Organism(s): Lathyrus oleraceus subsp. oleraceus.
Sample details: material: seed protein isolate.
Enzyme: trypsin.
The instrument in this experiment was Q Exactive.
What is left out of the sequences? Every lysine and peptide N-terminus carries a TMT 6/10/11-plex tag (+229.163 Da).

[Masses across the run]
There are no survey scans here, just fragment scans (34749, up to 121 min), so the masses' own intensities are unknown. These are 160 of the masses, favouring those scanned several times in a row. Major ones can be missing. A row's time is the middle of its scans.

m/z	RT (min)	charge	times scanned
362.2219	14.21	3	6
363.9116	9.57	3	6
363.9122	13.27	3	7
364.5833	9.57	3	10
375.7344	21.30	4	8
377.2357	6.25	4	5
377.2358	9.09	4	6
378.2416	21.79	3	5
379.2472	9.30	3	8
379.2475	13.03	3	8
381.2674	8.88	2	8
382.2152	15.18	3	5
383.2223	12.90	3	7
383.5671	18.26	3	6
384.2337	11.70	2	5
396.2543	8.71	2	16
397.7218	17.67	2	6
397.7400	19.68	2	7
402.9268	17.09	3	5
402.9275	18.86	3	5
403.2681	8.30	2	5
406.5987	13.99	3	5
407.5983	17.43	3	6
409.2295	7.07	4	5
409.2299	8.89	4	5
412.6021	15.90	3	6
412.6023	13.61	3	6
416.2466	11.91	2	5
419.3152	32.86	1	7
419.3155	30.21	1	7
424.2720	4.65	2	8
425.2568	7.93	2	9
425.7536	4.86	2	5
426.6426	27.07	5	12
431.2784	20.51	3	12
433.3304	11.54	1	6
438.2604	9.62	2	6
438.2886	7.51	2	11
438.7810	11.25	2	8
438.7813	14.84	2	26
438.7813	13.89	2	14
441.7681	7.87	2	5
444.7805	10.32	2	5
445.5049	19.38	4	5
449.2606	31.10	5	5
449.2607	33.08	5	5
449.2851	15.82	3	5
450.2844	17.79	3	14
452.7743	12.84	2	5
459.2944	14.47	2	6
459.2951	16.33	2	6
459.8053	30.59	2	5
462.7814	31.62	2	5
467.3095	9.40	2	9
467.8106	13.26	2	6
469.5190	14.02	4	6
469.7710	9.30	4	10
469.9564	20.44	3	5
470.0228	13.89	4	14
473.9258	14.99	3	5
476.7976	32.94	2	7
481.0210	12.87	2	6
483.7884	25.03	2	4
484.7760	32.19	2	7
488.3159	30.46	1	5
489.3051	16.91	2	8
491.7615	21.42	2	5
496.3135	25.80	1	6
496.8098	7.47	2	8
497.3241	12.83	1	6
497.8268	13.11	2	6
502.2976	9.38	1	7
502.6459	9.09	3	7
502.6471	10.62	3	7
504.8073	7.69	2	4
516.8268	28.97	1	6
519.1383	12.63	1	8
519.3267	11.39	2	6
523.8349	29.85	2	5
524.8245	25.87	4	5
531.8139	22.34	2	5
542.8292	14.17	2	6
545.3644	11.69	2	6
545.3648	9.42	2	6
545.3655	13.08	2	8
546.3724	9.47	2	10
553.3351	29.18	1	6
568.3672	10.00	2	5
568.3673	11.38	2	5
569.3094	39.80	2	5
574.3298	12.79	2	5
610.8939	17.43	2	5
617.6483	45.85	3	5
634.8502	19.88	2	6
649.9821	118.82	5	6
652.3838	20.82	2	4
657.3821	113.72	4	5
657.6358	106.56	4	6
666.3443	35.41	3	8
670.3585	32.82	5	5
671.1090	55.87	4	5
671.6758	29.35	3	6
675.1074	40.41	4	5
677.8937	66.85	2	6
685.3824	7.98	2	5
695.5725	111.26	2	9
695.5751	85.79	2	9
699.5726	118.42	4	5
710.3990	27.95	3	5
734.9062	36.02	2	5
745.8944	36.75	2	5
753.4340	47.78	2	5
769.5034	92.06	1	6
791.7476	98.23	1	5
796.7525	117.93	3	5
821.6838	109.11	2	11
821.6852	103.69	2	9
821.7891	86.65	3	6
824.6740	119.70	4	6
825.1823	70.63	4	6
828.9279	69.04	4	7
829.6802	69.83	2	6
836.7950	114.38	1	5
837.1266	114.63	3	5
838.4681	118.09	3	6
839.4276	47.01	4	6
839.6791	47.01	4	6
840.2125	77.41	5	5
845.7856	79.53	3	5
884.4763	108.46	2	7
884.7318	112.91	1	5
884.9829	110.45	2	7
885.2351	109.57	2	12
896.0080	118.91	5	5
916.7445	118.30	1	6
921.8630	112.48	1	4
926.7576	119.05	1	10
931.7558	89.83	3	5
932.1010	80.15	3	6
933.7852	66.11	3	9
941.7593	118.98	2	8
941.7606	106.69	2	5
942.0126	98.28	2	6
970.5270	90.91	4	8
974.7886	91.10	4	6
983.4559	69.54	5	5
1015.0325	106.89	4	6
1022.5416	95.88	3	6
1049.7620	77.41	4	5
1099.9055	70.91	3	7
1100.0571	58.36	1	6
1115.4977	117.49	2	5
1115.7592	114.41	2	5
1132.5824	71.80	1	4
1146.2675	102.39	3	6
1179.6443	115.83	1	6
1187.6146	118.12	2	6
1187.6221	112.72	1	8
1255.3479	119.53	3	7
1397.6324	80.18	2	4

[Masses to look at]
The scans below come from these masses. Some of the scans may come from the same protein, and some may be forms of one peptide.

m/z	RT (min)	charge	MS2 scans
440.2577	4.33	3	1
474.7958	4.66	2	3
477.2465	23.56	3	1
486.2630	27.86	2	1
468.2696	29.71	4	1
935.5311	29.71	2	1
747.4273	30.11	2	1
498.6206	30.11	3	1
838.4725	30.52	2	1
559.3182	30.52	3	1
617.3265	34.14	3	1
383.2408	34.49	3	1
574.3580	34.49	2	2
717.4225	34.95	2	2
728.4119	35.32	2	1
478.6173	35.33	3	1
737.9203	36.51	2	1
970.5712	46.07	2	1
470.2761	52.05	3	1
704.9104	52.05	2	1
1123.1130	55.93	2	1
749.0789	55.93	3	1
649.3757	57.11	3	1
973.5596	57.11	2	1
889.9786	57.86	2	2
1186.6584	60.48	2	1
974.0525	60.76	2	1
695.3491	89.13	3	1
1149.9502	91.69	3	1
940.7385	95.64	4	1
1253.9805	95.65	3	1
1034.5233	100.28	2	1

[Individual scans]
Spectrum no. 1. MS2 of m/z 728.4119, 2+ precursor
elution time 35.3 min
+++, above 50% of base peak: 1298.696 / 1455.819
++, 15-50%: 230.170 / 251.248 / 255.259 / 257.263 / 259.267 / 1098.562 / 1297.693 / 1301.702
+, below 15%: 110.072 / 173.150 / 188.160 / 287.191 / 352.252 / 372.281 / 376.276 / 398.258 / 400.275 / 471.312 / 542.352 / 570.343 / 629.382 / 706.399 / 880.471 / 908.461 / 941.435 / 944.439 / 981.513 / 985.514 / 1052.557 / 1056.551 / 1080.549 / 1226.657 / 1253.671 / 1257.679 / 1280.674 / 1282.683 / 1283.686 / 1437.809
Assignments: 230.170: intact tag, 287.191: b1, 372.281: a2, 376.276: y1, 400.275: b2, 471.312: b3, 542.352: b4, 629.382: b5, 880.471: a8, 908.461: b8, 985.514: y8, 1052.557: a10, 1056.551: y9, 1080.549: b10, 1455.819: precursor
What it could be:
  GLAASAGETAK, carrying a sodium ion in place of a proton (+21.982 Da) at an undetermined site - 0.40
  something unlisted - 0.60

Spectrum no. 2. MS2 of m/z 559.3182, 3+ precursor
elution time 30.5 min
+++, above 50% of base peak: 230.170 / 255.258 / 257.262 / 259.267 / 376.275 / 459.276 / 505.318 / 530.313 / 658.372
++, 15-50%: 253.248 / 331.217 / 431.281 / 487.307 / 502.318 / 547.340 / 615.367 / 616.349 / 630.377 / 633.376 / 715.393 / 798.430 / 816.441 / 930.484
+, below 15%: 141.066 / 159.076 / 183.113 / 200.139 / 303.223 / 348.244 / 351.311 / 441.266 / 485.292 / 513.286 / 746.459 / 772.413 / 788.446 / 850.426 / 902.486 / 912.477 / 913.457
Assignments: 141.066: int(GT-H2O), 159.076: int(GT), 230.170: intact tag, 303.223: a1, 331.217: b1, 376.275: y1, 431.281: a2, 441.266: b2-H2O, 459.276: b2, 487.307: y2-H2O, 502.318: a3, 505.318: y2, 513.286: b3-NH3, 530.313: b3, 615.367: y3-H2O, 616.349: y3-NH3, 630.377: a4, 633.376: y3, 658.372: b4, 715.393: b5, 746.459: y4, 788.446: a6, 798.430: b6-H2O, 816.441: b6, 902.486: a7, 912.477: b7-H2O, 913.457: b7-NH3, 930.484: b7
What it could be:
  TQAQGTNLQEK - 0.99

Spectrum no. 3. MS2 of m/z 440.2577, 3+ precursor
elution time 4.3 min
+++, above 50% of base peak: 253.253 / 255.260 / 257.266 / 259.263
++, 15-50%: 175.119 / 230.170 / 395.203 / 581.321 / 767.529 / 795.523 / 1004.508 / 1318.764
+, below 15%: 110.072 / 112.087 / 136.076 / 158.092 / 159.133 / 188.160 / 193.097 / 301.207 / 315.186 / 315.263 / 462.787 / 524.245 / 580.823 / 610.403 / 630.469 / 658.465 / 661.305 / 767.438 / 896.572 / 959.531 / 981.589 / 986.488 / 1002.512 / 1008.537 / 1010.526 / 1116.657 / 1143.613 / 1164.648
Assignments: 110.072: imm H, 112.087: imm R-NH3, 136.076: imm Y, 158.092: y1-NH3, 175.119: y1, 230.170: intact tag, 301.207: b1, 395.203: y3, 462.787: b4²⁺, 524.245: y4, 630.469: a2, 658.465: b2, 661.305: y5, 767.529: a3, 795.523: b3, 981.589: b5, 1318.764: precursor
What it could be:
  AKHEGYR - 0.99

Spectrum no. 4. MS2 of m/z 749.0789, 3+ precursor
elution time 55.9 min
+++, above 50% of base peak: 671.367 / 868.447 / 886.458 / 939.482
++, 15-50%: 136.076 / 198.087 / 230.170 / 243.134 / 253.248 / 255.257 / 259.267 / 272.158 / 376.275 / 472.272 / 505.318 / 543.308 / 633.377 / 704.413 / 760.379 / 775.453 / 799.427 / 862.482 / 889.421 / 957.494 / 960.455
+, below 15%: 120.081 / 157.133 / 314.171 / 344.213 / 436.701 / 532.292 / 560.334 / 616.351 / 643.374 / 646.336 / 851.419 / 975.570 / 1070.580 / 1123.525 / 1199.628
Assignments: 230.170: intact tag, 243.134: int(LE), 272.158: int(SAL), 314.171: int(ALE), 344.213: b1, 376.275: y1, 472.272: b2, 505.318: y2, 543.308: b3, 616.351: y3-NH3, 633.377: y3, 643.374: a4, 671.367: b4, 704.413: y4, 775.453: y5, 799.427: b5, 862.482: y6, 868.447: b6-H2O, 886.458: b6, 939.482: b7-H2O, 957.494: b7, 975.570: y7, 1070.580: b8, 1199.628: b9
What it could be:
  NQAQQSALEALSAAQEK - 0.99

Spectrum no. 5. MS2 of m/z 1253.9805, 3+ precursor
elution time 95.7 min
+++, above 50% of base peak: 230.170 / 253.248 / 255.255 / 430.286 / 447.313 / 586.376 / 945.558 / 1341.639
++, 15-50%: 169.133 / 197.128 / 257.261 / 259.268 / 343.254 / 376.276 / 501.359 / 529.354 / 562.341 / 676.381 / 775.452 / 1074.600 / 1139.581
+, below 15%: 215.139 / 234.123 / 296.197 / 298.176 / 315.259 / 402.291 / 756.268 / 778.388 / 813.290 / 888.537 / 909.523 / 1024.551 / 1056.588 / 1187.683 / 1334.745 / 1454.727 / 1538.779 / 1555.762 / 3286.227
Assignments: 169.133: int(PV-CO), 197.128: int(PV), 215.139: int(IT), 230.170: intact tag, 296.197: int(PVV), 298.176: int(TPV), 315.259: a1, 343.254: b1, 376.276: y1, 402.291: a2, 430.286: b2, 447.313: y2, 501.359: a3, 529.354: b3, 562.341: y3, 586.376: b4, 676.381: y4, 775.452: y5, 888.537: y6, 909.523: b7, 945.558: y7, 1024.551: b8, 1056.588: y8-H2O, 1074.600: y8, 1139.581: b9, 1187.683: y9, 1334.745: y10, 1341.639: b11, 1454.727: b12, 1555.762: b13
What it could be:
  LSVGPPEDDSDITPVVSESSANFIEGLVNDAK - 0.99

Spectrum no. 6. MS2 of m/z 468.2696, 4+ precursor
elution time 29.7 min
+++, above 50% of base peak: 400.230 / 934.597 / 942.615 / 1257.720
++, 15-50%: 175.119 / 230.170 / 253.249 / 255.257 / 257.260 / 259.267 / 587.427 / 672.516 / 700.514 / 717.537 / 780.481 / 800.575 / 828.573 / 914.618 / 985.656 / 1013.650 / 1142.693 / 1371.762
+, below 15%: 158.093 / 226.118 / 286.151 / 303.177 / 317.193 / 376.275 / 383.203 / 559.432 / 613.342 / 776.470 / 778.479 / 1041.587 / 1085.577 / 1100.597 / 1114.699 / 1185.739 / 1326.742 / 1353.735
Assignments: 158.093: y1-NH3, 175.119: y1, 226.118: int(PQ), 230.170: intact tag, 286.151: y2-NH3, 303.177: y2, 383.203: y3-NH3, 400.230: y3, 559.432: a1, 587.427: b1, 613.342: y5, 672.516: a2, 700.514: b2, 800.575: a3, 828.573: b3, 914.618: a4, 942.615: b4, 985.656: a5, 1013.650: b5, 1114.699: a6, 1142.693: b6, 1257.720: b7, 1371.762: b8
What it could be:
  KIQNAEDNVPQR - 0.99

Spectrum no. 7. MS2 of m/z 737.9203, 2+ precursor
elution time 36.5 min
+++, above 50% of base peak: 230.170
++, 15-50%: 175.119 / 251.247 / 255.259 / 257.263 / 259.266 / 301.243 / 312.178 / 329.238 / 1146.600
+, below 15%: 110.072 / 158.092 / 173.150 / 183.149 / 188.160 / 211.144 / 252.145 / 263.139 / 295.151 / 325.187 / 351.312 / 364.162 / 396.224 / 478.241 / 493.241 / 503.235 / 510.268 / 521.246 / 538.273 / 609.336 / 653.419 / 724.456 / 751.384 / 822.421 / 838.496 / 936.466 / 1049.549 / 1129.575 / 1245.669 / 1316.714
Assignments: 110.072: imm H, 158.092: y1-NH3, 175.119: y1, 183.149: int(PL-CO), 211.144: int(PL), 230.170: intact tag, 295.151: y2-NH3, 301.243: a1, 312.178: y2, 325.187: int(PLN), 329.238: b1, 364.162: int(PEH), 396.224: int(PLNA), 510.268: int(PLNAN), 521.246: y4-NH3, 538.273: y4, 609.336: int(PLNANV), 653.419: b4, 724.456: b5, 751.384: y6, 822.421: y7, 838.496: b6, 936.466: y8, 1049.549: y9, 1129.575: y10-NH3, 1146.600: y10
What it could be:
  VPLNANVPEHR - 0.99

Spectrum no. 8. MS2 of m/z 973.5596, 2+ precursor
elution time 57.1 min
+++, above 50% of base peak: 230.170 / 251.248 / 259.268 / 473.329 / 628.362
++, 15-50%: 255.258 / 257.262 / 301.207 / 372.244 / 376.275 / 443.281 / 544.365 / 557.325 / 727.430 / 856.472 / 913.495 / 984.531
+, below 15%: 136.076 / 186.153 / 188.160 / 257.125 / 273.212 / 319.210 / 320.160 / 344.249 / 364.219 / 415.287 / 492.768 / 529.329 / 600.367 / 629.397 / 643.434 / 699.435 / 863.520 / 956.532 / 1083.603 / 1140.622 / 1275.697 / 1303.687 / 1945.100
Assignments: 136.076: imm Y, 230.170: intact tag, 257.125: int(AAN), 273.212: a1, 301.207: b1, 320.160: int(VGY), 344.249: a2, 372.244: b2, 376.275: y1, 415.287: a3, 443.281: b3, 473.329: y2, 529.329: a4, 544.365: y3, 557.325: b4, 600.367: a5, 628.362: b5, 643.434: y4, 699.435: a6, 727.430: b6, 856.472: b7, 863.520: y6, 913.495: b8, 956.532: a9, 984.531: b9, 1083.603: b10, 1140.622: b11, 1275.697: a12, 1303.687: b12
What it could be:
  AAANAVEGAVGYVAPK - 0.99

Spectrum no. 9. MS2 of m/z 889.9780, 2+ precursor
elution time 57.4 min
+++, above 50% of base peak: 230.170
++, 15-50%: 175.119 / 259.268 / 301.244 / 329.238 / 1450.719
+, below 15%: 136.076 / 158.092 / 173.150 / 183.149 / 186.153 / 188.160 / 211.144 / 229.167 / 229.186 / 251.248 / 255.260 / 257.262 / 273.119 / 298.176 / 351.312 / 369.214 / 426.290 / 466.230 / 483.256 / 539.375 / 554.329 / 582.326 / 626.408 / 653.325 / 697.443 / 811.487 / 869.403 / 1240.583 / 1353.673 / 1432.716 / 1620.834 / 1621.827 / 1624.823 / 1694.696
Assignments: 136.076: imm Y, 158.092: y1-NH3, 175.119: y1, 183.149: int(PL-CO), 211.144: int(PL), 230.170: intact tag, 273.119: y2-NH3, 298.176: int(PLS), 301.244: a1, 329.238: b1, 369.214: int(PLSA), 426.290: b2, 483.256: int(PLSAN), 539.375: b3, 582.326: int(PLSANV), 626.408: b4, 653.325: y5, 697.443: b5, 811.487: b6, 869.403: y7, 1240.583: y11, 1353.673: y12, 1432.716: y13-H2O, 1450.719: y13
What it could be:
  VPLSANVSESYLDR - 0.99

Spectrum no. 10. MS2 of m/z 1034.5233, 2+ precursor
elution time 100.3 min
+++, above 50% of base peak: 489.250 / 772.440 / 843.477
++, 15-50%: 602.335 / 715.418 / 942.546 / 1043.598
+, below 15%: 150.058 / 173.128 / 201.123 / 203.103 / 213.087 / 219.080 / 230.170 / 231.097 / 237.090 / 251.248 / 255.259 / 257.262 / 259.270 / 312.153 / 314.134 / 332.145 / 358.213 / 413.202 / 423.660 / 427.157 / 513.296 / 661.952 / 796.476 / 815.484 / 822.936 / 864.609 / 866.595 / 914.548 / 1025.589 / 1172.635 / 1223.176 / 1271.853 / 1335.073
Assignments: 150.058: y1, 173.128: int(VT-CO), 201.123: int(VT), 203.103: int(TE-CO), 213.087: int(TE-H2O), 219.080: y2-H2O, 230.170: intact tag, 231.097: int(TE), 237.090: y2, 314.134: int(TET-H2O), 332.145: int(TET), 489.250: b3, 602.335: b4, 715.418: b5, 772.440: b6, 815.484: a7, 843.477: b7, 914.548: a8, 942.546: b8, 1025.589: b9-H2O, 1043.598: b9, 1172.635: b10
What it could be:
  GSDILGAVTETVSDIGSSM - 0.99

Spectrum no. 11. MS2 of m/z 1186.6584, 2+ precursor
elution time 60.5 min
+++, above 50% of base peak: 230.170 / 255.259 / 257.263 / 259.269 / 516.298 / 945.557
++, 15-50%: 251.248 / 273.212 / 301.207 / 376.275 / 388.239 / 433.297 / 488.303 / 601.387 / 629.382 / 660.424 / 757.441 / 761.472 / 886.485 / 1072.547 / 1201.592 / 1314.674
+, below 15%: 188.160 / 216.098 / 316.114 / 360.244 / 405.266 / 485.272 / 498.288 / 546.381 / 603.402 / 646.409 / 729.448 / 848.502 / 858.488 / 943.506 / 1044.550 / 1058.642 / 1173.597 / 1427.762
Assignments: 216.098: int(SQ), 230.170: intact tag, 273.212: a1, 301.207: b1, 316.114: int(EGE), 360.244: a2, 376.275: y1, 388.239: b2, 433.297: y2, 488.303: a3, 498.288: b3-H2O, 516.298: b3, 546.381: y3, 601.387: a4, 603.402: y4, 629.382: b4, 660.424: y5, 729.448: a5, 757.441: b5, 761.472: y6, 848.502: y7, 858.488: a6, 886.485: b6, 943.506: b7, 945.557: y8, 1044.550: a8, 1058.642: y9, 1072.547: b8, 1173.597: a9, 1201.592: b9, 1314.674: b10, 1427.762: b11
What it could be:
  ASQLQEGEEILPSTGGIGK - 0.99

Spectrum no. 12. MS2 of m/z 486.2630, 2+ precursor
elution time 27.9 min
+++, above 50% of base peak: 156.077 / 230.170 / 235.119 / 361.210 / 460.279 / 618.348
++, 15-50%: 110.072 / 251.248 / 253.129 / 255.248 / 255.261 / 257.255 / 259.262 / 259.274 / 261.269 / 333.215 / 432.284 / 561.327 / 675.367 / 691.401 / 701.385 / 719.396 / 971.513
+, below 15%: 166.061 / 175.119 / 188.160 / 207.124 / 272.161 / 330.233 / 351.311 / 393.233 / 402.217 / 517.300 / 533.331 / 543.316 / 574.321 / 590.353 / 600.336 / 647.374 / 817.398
Assignments: 110.072: imm H, 156.077: y1, 230.170: intact tag, 235.119: y2-H2O, 253.129: y2, 333.215: a1, 361.210: b1, 432.284: a2, 460.279: b2, 533.331: a3, 543.316: b3-H2O, 561.327: b3, 590.353: a4, 600.336: b4-H2O, 618.348: b4, 691.401: a5, 701.385: b5-H2O, 719.396: b5, 971.513: precursor
What it could be:
  MVTGTPH - 0.99

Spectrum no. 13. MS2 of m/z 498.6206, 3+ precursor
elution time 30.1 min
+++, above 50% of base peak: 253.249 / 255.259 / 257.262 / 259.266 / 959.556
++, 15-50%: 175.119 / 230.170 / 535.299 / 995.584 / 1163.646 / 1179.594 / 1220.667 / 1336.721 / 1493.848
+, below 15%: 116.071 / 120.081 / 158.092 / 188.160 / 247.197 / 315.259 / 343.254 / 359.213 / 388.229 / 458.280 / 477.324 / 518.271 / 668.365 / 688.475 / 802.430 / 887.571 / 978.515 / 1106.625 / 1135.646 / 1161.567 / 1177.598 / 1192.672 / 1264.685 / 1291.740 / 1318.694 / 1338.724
Assignments: 120.081: imm F, 158.092: y1-NH3, 175.119: y1, 230.170: intact tag, 359.213: b1, 388.229: y4, 518.271: y5-NH3, 535.299: y5, 688.475: a2, 959.556: b4, 1106.625: b5, 1135.646: y8, 1163.646: b6, 1192.672: a7, 1220.667: b7, 1493.848: precursor
What it could be:
  EKQDFGGVR - 0.99

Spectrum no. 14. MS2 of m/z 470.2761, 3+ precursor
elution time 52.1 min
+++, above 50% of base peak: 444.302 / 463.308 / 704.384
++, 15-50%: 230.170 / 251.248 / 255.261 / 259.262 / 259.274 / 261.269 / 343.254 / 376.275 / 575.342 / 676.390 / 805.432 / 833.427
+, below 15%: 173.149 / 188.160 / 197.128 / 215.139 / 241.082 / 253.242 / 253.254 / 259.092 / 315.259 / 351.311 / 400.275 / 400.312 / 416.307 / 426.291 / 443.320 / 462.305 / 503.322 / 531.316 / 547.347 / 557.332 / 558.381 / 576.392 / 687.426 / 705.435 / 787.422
Assignments: 230.170: intact tag, 241.082: int(EE-H2O), 259.092: int(EE), 315.259: a1, 343.254: b1, 376.275: y1, 416.307: a2, 426.291: b2-H2O, 444.302: b2, 463.308: y2, 547.347: a3, 557.332: b3-H2O, 558.381: y3-H2O, 575.342: b3, 576.392: y3, 676.390: a4, 687.426: y4-H2O, 704.384: b4, 705.435: y4, 805.432: a5, 833.427: b5
What it could be:
  LTMEEISK - 0.99

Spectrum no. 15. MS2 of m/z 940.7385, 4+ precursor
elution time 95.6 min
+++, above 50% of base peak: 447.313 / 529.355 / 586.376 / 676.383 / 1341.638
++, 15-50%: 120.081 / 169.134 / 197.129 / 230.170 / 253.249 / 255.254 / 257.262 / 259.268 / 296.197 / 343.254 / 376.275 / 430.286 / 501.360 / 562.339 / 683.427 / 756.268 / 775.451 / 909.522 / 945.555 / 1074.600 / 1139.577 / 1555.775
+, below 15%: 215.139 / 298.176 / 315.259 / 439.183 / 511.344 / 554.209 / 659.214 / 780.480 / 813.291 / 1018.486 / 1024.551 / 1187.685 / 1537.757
The same neutral mass as scan 5, in a different charge state and at about the same time. Recurring here: that scan's y1, y2, y3, y4, y5, y7, y8 and y9.
Assignments: 120.081: imm F, 169.134: int(PV-CO), 197.129: int(PV), 215.139: int(IT), 230.170: intact tag, 296.197: int(PVV), 298.176: int(TPV), 315.259: a1, 343.254: b1, 376.275: y1, 430.286: b2, 439.183: int(PPED), 447.313: y2, 501.360: a3, 511.344: b3-H2O, 529.355: b3, 554.209: int(PPEDD), 562.339: y3, 586.376: b4, 659.214: int(PEDDSD), 676.383: y4, 683.427: b5, 775.451: y5, 780.480: b6, 909.522: b7, 945.555: y7, 1024.551: b8, 1074.600: y8, 1139.577: b9, 1187.685: y9, 1341.638: b11, 1537.757: b13-H2O, 1555.775: b13
What it could be:
  LSVGPPEDDSDITPVVSESSANFIEGLVNDAK - 0.99

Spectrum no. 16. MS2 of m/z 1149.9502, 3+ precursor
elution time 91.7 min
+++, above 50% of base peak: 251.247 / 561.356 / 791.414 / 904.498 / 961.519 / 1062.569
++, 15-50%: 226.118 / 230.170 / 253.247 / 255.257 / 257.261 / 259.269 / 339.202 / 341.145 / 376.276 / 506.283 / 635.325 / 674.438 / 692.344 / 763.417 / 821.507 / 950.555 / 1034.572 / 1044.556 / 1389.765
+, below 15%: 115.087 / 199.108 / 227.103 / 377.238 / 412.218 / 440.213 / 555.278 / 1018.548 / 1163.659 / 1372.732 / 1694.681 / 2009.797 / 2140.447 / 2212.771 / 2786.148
Assignments: 199.108: int(TP), 226.118: int(PQ), 227.103: int(PE), 230.170: intact tag, 339.202: int(PQL), 341.145: int(PEN), 376.276: y1, 377.238: b1, 440.213: int(PENV), 506.283: b2, 555.278: int(PQLTD), 561.356: y3, 635.325: b3, 674.438: y4, 692.344: b4, 763.417: a5, 791.414: b5, 821.507: y5, 904.498: b6, 950.555: y6, 961.519: b7, 1034.572: a8, 1044.556: b8-H2O, 1062.569: b8, 1163.659: y8, 1372.732: y10-NH3, 1389.765: y10
What it could be:
  FEEGVIGTPQLTDSLEIPENVEFLGQK - 0.99

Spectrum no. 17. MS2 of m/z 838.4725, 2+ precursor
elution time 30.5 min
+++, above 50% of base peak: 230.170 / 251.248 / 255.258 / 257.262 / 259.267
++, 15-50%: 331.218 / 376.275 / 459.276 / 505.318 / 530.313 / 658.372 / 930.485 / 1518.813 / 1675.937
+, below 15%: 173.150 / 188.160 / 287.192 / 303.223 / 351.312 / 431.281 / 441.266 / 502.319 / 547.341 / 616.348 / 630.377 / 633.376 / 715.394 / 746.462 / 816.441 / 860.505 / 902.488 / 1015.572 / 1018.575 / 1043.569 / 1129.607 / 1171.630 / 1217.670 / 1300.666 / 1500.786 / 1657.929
Same neutral mass as scan 2, in a different charge state and at about the same time. Shared peaks include that scan's b4, b5, b6, b7, y1, y2, y3 and y4.
Assignments: 230.170: intact tag, 303.223: a1, 331.218: b1, 376.275: y1, 431.281: a2, 441.266: b2-H2O, 459.276: b2, 502.319: a3, 505.318: y2, 530.313: b3, 616.348: y3-NH3, 630.377: a4, 633.376: y3, 658.372: b4, 715.394: b5, 746.462: y4, 816.441: b6, 860.505: y5, 902.488: a7, 930.485: b7, 1015.572: a8, 1018.575: y7, 1043.569: b8, 1129.607: y8-NH3, 1171.630: b9, 1217.670: y9, 1300.666: b10, 1675.937: precursor
What it could be:
  TQAQGTNLQEK - 0.99

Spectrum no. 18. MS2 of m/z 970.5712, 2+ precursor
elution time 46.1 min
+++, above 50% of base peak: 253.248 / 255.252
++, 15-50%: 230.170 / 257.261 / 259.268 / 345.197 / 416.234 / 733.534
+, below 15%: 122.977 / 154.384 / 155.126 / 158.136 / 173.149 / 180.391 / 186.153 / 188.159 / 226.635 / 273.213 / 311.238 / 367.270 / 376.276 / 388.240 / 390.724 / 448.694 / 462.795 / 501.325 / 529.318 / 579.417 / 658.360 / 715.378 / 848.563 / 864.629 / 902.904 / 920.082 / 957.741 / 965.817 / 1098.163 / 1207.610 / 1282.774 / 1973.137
Assignments: 230.170: intact tag, 345.197: b1, 376.276: y1, 388.240: a2, 416.234: b2, 501.325: a3, 529.318: b3, 658.360: b4, 715.378: b5, 733.534: y2, 848.563: y3, 1207.610: b9, 1282.774: y7
What it could be:
  DAIEGTYIDKK - 0.99

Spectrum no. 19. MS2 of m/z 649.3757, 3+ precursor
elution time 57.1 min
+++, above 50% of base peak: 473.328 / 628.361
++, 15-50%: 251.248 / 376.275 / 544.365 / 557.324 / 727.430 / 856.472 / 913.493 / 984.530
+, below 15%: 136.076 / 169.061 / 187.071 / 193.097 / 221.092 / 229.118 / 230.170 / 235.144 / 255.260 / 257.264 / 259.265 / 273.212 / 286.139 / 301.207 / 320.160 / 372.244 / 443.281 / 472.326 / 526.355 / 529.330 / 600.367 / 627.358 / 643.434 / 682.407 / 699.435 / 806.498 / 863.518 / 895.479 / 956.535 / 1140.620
The same neutral mass as scan 8, in a different charge state and at about the same time. The peaks in common include scan 8's b8, b9, b11, y1, y2, y3, y4 and y6.
Assignments: 136.076: imm Y, 169.061: int(EG-H2O), 187.071: int(EG), 193.097: int(GY-CO), 221.092: int(GY), 229.118: int(VE), 230.170: intact tag, 273.212: a1, 286.139: int(VEG), 301.207: b1, 320.160: int(VGY), 372.244: b2, 376.275: y1, 443.281: b3, 473.328: y2, 526.355: y3-H2O, 529.330: a4, 544.365: y3, 557.324: b4, 600.367: a5, 628.361: b5, 643.434: y4, 699.435: a6, 727.430: b6, 806.498: y5, 856.472: b7, 863.518: y6, 895.479: b8-H2O, 913.493: b8, 956.535: a9, 984.530: b9, 1140.620: b11
What it could be:
  AAANAVEGAVGYVAPK - 0.99

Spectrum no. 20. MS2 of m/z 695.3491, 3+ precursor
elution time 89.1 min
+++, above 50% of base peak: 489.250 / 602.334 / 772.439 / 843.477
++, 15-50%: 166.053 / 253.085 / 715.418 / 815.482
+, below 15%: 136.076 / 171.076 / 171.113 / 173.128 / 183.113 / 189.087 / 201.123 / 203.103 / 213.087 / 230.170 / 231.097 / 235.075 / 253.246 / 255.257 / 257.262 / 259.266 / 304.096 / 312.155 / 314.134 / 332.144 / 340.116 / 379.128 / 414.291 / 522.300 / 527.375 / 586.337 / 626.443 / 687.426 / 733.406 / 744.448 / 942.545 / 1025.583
Relative to scan 10, the neutral mass is about 15.99 Da heavier. Shared peaks include scan 10's b3, b4, b5, b6, b7 and b8. Shifted by that mass: that scan's y1 to 166.053, y2 to 253.085.
Assignments: 166.053: y1, 171.113: int(LG), 173.128: int(VT-CO), 183.113: int(VT-H2O), 189.087: y2-CH4SO, 201.123: int(VT), 203.103: int(TE-CO), 213.087: int(TE-H2O), 230.170: intact tag, 231.097: int(TE), 235.075: y2-H2O, 253.085: y2, 314.134: int(TET-H2O), 332.144: int(TET), 340.116: y3, 379.128: y4-H2O, 489.250: b3, 602.334: b4, 687.426: a5, 715.418: b5, 744.448: a6, 772.439: b6, 815.482: a7, 843.477: b7, 942.545: b8, 1025.583: b9-H2O
What it could be:
  GSDILGAVTETVSDIGSSM[Oxidation] - 0.99

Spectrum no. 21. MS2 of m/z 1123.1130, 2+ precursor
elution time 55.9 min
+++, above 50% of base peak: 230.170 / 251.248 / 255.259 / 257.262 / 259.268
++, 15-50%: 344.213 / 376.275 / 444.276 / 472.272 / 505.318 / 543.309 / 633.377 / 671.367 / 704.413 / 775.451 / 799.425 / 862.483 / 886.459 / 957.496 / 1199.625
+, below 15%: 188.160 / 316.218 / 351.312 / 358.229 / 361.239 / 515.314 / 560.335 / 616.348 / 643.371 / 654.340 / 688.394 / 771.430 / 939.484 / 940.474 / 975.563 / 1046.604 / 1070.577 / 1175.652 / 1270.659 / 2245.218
Same neutral mass as scan 4, at another charge and at about the same time. Recurring here: that scan's b9, y1, y2, y3, y4, y5, y6 and y7.
Assignments: 230.170: intact tag, 316.218: a1, 344.213: b1, 376.275: y1, 444.276: a2, 472.272: b2, 505.318: y2, 515.314: a3, 543.309: b3, 616.348: y3-NH3, 633.377: y3, 643.371: a4, 654.340: b4-NH3, 671.367: b4, 704.413: y4, 771.430: a5, 775.451: y5, 799.425: b5, 862.483: y6, 886.459: b6, 939.484: b7-H2O, 940.474: b7-NH3, 957.496: b7, 975.563: y7, 1046.604: y8, 1070.577: b8, 1175.652: y9, 1199.625: b9, 1270.659: b10, 2245.218: precursor
What it could be:
  NQAQQSALEALSAAQEK - 0.99

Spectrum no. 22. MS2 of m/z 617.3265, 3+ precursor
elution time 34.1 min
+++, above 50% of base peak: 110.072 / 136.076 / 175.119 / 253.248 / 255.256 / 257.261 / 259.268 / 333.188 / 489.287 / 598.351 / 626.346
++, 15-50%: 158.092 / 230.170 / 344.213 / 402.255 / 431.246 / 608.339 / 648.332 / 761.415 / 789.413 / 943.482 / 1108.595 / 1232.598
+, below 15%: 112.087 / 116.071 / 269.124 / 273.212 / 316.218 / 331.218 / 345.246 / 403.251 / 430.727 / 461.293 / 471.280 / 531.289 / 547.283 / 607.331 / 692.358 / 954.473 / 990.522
Assignments: 110.072: imm H, 112.087: imm R-NH3, 136.076: imm Y, 158.092: y1-NH3, 175.119: y1, 230.170: intact tag, 331.218: b1, 333.188: y3, 402.255: b2, 430.727: b6²⁺, 461.293: a3, 471.280: b3-H2O, 489.287: b3, 547.283: y5, 598.351: a4, 608.339: b4-H2O, 626.346: b4, 648.332: y6, 761.415: y7, 789.413: b5, 943.482: b7-H2O, 990.522: y9
What it could be:
  TASHYATQLTVDGTR - 0.99

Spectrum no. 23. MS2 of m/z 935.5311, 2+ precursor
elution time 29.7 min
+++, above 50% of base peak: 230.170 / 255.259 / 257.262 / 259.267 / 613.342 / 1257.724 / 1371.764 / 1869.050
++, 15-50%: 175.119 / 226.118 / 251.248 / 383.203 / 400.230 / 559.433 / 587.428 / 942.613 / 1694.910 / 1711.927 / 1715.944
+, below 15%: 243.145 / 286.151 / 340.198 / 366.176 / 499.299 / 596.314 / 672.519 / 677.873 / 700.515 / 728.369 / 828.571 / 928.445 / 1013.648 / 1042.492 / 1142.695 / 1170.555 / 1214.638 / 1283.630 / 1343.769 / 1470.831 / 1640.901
The same neutral mass as scan 6, at another charge and at about the same time. Shared peaks include scan 6's b4, b5, b6, b7, b8, y1, y3 and y5.
Assignments: 175.119: y1, 226.118: int(PQ), 230.170: intact tag, 286.151: y2-NH3, 383.203: y3-NH3, 400.230: y3, 499.299: y4, 559.433: a1, 587.428: b1, 596.314: y5-NH3, 613.342: y5, 672.519: a2, 677.873: b8-NH3²⁺, 700.515: b2, 728.369: y6, 828.571: b3, 928.445: y8, 942.613: b4, 1013.648: b5, 1042.492: y9, 1142.695: b6, 1170.555: y10, 1257.724: b7, 1283.630: y11, 1343.769: a8, 1371.764: b8, 1470.831: b9
What it could be:
  KIQNAEDNVPQR - 0.99

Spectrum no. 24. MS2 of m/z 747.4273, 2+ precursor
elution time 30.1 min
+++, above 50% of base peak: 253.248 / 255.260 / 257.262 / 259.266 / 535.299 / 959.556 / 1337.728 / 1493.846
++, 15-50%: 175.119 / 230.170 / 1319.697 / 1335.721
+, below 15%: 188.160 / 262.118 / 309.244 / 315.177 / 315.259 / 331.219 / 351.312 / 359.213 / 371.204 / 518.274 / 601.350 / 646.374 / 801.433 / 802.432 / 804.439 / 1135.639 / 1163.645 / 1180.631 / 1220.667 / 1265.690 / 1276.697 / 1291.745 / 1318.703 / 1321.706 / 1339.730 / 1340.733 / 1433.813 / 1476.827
Same neutral mass as scan 13, in a different charge state and at about the same time. Recurring here: that scan's b1, b4, b6, b7, y1, y5 and y8.
Assignments: 175.119: y1, 230.170: intact tag, 262.118: int(FGG), 331.219: a1, 359.213: b1, 371.204: y4-NH3, 518.274: y5-NH3, 535.299: y5, 601.350: int(KQD), 959.556: b4, 1135.639: y8, 1163.645: b6, 1220.667: b7, 1493.846: precursor
What it could be:
  EKQDFGGVR - 0.99

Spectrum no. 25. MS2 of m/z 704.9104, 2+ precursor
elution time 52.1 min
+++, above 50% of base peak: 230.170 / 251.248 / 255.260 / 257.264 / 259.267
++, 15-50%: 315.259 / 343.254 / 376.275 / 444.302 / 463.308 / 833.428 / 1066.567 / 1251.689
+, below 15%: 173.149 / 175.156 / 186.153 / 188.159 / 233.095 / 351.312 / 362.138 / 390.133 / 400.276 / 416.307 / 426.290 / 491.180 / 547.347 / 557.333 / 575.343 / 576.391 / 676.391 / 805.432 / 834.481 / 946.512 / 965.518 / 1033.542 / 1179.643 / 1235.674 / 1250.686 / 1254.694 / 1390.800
The same neutral mass as scan 14, at another charge and at about the same time. Shared peaks include scan 14's b1, b2, b3, b5, y1, y2 and y3.
Assignments: 230.170: intact tag, 315.259: a1, 343.254: b1, 362.138: int(TME), 376.275: y1, 390.133: int(MEE), 416.307: a2, 426.290: b2-H2O, 444.302: b2, 463.308: y2, 491.180: int(TMEE), 547.347: a3, 557.333: b3-H2O, 575.343: b3, 576.391: y3, 805.432: a5, 833.428: b5, 834.481: y5, 946.512: b6, 965.518: y6, 1033.542: b7, 1066.567: y7
What it could be:
  LTMEEISK - 0.99

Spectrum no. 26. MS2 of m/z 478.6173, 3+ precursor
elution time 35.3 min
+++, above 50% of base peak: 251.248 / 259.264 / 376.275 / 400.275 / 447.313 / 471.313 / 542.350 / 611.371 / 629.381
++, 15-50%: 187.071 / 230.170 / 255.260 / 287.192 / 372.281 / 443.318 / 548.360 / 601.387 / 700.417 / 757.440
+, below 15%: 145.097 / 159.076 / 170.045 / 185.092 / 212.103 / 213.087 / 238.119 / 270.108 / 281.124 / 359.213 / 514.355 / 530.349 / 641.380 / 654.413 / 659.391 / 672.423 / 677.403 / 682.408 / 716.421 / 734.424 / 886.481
Assignments: 159.076: int(AS), 187.071: int(GE), 230.170: intact tag, 287.192: b1, 372.281: a2, 376.275: y1, 400.275: b2, 443.318: a3, 447.313: y2, 471.313: b3, 514.355: a4, 530.349: y3-H2O, 542.350: b4, 548.360: y3, 601.387: a5, 611.371: b5-H2O, 629.381: b5, 659.391: y4-H2O, 672.423: a6, 677.403: y4, 682.408: b6-H2O, 700.417: b6, 734.424: y5, 757.440: b7, 886.481: b8
What it could be:
  GLAASAGETAK - 0.99

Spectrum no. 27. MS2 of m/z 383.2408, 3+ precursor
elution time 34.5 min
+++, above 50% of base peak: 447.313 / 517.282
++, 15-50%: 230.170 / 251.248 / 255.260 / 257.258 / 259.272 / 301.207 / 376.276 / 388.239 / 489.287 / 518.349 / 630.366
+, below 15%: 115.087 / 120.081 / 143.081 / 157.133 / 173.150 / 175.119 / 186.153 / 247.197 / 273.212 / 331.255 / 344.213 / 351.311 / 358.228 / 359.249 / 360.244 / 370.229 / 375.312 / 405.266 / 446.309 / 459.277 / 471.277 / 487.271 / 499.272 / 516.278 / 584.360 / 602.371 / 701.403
Assignments: 115.087: int(AA-CO), 143.081: int(AA), 230.170: intact tag, 273.212: a1, 301.207: b1, 359.249: y1-NH3, 360.244: a2, 370.229: b2-H2O, 376.276: y1, 388.239: b2, 447.313: y2, 489.287: a3, 499.272: b3-H2O, 517.282: b3, 518.349: y3, 602.371: a4, 630.366: b4, 701.403: b5
What it could be:
  ASELAAK - 0.99

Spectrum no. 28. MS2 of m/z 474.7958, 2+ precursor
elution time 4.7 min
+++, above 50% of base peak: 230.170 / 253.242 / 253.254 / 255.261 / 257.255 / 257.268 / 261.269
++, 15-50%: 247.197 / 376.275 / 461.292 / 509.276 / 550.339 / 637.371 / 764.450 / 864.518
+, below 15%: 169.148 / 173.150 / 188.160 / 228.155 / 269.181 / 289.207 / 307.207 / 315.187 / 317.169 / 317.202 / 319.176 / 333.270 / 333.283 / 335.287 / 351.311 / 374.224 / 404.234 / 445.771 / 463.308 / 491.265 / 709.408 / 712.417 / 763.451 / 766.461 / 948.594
Assignments: -
What it could be: not identified

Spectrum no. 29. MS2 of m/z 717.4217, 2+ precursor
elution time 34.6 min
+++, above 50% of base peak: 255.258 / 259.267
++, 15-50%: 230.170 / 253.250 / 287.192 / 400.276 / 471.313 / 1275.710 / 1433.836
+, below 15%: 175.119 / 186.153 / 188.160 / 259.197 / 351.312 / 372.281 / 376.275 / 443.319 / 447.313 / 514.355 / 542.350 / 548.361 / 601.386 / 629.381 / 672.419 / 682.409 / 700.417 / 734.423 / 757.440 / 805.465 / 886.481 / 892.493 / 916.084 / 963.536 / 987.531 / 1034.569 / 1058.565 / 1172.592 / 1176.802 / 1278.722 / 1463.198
The same neutral mass as scan 26, at another charge. Recurring here: that scan's b5, b6, b7, b8, y1, y2, y3 and y5.
Assignments: 230.170: intact tag, 259.197: a1, 287.192: b1, 372.281: a2, 376.275: y1, 400.276: b2, 443.319: a3, 447.313: y2, 471.313: b3, 514.355: a4, 542.350: b4, 548.361: y3, 601.386: a5, 629.381: b5, 672.419: a6, 682.409: b6-H2O, 700.417: b6, 734.423: y5, 757.440: b7, 805.465: y6, 886.481: b8, 892.493: y7, 963.536: y8, 987.531: b9, 1034.569: y9, 1058.565: b10, 1433.836: precursor
What it could be:
  GLAASAGETAK - 0.99

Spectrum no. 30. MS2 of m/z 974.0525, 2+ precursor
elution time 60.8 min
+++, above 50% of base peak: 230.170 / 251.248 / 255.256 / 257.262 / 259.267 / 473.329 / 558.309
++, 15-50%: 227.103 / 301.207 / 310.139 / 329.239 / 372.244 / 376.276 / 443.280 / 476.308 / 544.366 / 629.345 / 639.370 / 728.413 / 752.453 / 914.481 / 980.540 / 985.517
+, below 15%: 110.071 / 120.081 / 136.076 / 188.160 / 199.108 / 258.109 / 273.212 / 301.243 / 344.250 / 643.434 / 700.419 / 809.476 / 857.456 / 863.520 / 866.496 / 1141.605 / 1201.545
Compared with scan 19, this peptide measures about 0.99 Da heavier. Shared peaks include that scan's b1, b2, b3, y1, y2, y3, y4 and y6. Shifted by that mass: scan 19's b4 to 558.309, b5 to 629.345, b6 to 728.413, b7 to 857.456, b8 to 914.481.
Assignments: 136.076: imm Y, 230.170: intact tag, 258.109: int(AAN[Deamidated]), 273.212: a1, 301.207: b1, 344.250: a2, 372.244: b2, 376.276: y1, 443.280: b3, 473.329: y2, 544.366: y3, 558.309: b4, 629.345: b5, 643.434: y4, 700.419: a6, 728.413: b6, 857.456: b7, 863.520: y6, 914.481: b8, 985.517: b9, 1141.605: b11
What it could be:
  AAAN[Deamidated]AVEGAVGYVAPK - 0.99

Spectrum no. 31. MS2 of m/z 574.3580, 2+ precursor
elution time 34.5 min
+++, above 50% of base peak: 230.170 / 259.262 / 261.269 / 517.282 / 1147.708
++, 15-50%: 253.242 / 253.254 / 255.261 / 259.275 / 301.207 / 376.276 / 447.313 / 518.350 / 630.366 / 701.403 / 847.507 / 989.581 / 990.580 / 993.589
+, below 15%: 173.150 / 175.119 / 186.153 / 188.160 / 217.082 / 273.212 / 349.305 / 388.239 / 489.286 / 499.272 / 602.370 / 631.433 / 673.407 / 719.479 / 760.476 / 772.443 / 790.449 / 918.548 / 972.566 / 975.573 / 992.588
The same neutral mass as scan 27, at another charge and at about the same time. Shared peaks include scan 27's b1, b2, b3, b4, b5, y1, y2 and y3.
Assignments: 230.170: intact tag, 273.212: a1, 301.207: b1, 376.276: y1, 388.239: b2, 447.313: y2, 489.286: a3, 499.272: b3-H2O, 517.282: b3, 518.350: y3, 602.370: a4, 630.366: b4, 631.433: y4, 673.407: a5, 701.403: b5, 760.476: y5, 772.443: b6, 847.507: y6, 1147.708: precursor
What it could be:
  ASELAAK - 0.99

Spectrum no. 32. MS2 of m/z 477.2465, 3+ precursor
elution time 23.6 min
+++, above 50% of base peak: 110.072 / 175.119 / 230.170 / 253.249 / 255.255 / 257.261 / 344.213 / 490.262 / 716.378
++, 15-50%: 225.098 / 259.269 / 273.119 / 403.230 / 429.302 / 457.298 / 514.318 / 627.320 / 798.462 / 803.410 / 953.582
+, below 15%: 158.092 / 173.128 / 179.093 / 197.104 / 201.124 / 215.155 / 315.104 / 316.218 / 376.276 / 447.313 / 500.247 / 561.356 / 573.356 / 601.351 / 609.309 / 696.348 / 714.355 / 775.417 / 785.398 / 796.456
Assignments: 110.072: imm H, 158.092: y1-NH3, 173.128: int(SL-CO), 175.119: y1, 197.104: int(SH-CO), 201.124: int(SL), 225.098: int(SH), 230.170: intact tag, 273.119: y2-NH3, 316.218: a1, 344.213: b1, 403.230: y3, 429.302: a2, 457.298: b2, 490.262: y4, 514.318: b3, 573.356: a4, 601.351: b4, 609.309: y5-H2O, 627.320: y5, 696.348: y6-H2O, 714.355: y6, 716.378: b5, 775.417: a6, 785.398: b6-H2O, 803.410: b6
What it could be:
  NIGSDSHSLDR - 0.99

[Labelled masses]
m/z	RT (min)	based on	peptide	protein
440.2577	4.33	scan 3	AKHEGYR	SBP65
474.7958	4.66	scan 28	unknown	-
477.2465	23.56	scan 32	NIGSDSHSLDR	SBP65
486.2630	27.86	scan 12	MVTGTPH	SBP65
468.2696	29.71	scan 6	KIQNAEDNVPQR	a variant or close relative of SBP65
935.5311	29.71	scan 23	KIQNAEDNVPQR	a variant or close relative of SBP65
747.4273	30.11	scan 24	EKQDFGGVR	a variant or close relative of SBP65
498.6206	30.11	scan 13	EKQDFGGVR	a variant or close relative of SBP65
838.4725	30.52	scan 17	TQAQGTNLQEK	SBP65
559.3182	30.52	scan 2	TQAQGTNLQEK	SBP65
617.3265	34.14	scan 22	TASHYATQLTVDGTR	SBP65
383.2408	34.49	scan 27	ASELAAK	SBP65
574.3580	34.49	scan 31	ASELAAK	SBP65
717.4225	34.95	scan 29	GLAASAGETAK	SBP65
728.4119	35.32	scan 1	GLAASAGETAK, carrying a sodium ion in place of a proton (+21.982 Da) at an undetermined site (only a guess)	SBP65, if the peptide is right
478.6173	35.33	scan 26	GLAASAGETAK	SBP65
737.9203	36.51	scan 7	VPLNANVPEHR	a variant or close relative of SBP65
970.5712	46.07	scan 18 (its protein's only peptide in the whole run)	DAIEGTYIDKK	Small ribosomal subunit protein uS17 (A0A9D5A586) (rests on one peptide)
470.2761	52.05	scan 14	LTMEEISK	SBP65
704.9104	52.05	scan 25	LTMEEISK	SBP65
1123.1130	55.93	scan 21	NQAQQSALEALSAAQEK	SBP65
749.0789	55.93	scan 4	NQAQQSALEALSAAQEK	SBP65
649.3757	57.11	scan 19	AAANAVEGAVGYVAPK	SBP65
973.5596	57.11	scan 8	AAANAVEGAVGYVAPK	SBP65
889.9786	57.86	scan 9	VPLSANVSESYLDR	a variant or close relative of SBP65
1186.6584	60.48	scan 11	ASQLQEGEEILPSTGGIGK	SBP65
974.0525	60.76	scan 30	AAAN[Deamidated]AVEGAVGYVAPK	SBP65
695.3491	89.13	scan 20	GSDILGAVTETVSDIGSSM[Oxidation]	SBP65
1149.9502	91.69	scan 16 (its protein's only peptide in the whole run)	FEEGVIGTPQLTDSLEIPENVEFLGQK	Plastid lipid-associated protein/fibrillin conserved domain-containing protein (A0A9D5BNP7) (rests on one peptide)
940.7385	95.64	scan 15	LSVGPPEDDSDITPVVSESSANFIEGLVNDAK	GAPN
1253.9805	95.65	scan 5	LSVGPPEDDSDITPVVSESSANFIEGLVNDAK	GAPN
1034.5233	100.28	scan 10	GSDILGAVTETVSDIGSSM	SBP65

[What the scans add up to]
- Scans 2, 3, 4, 6, 7, 8, 9, 10, 11, 12, 13, 14, 17, 19, 20, 21, 22, 23, 24, 25, 26, 27, 29, 30, 31 and 32: 16 peptides of Seed biotin-containing protein SBP65 (SBP65, Q41060) or of its close relatives. Scan 1 may belong here too.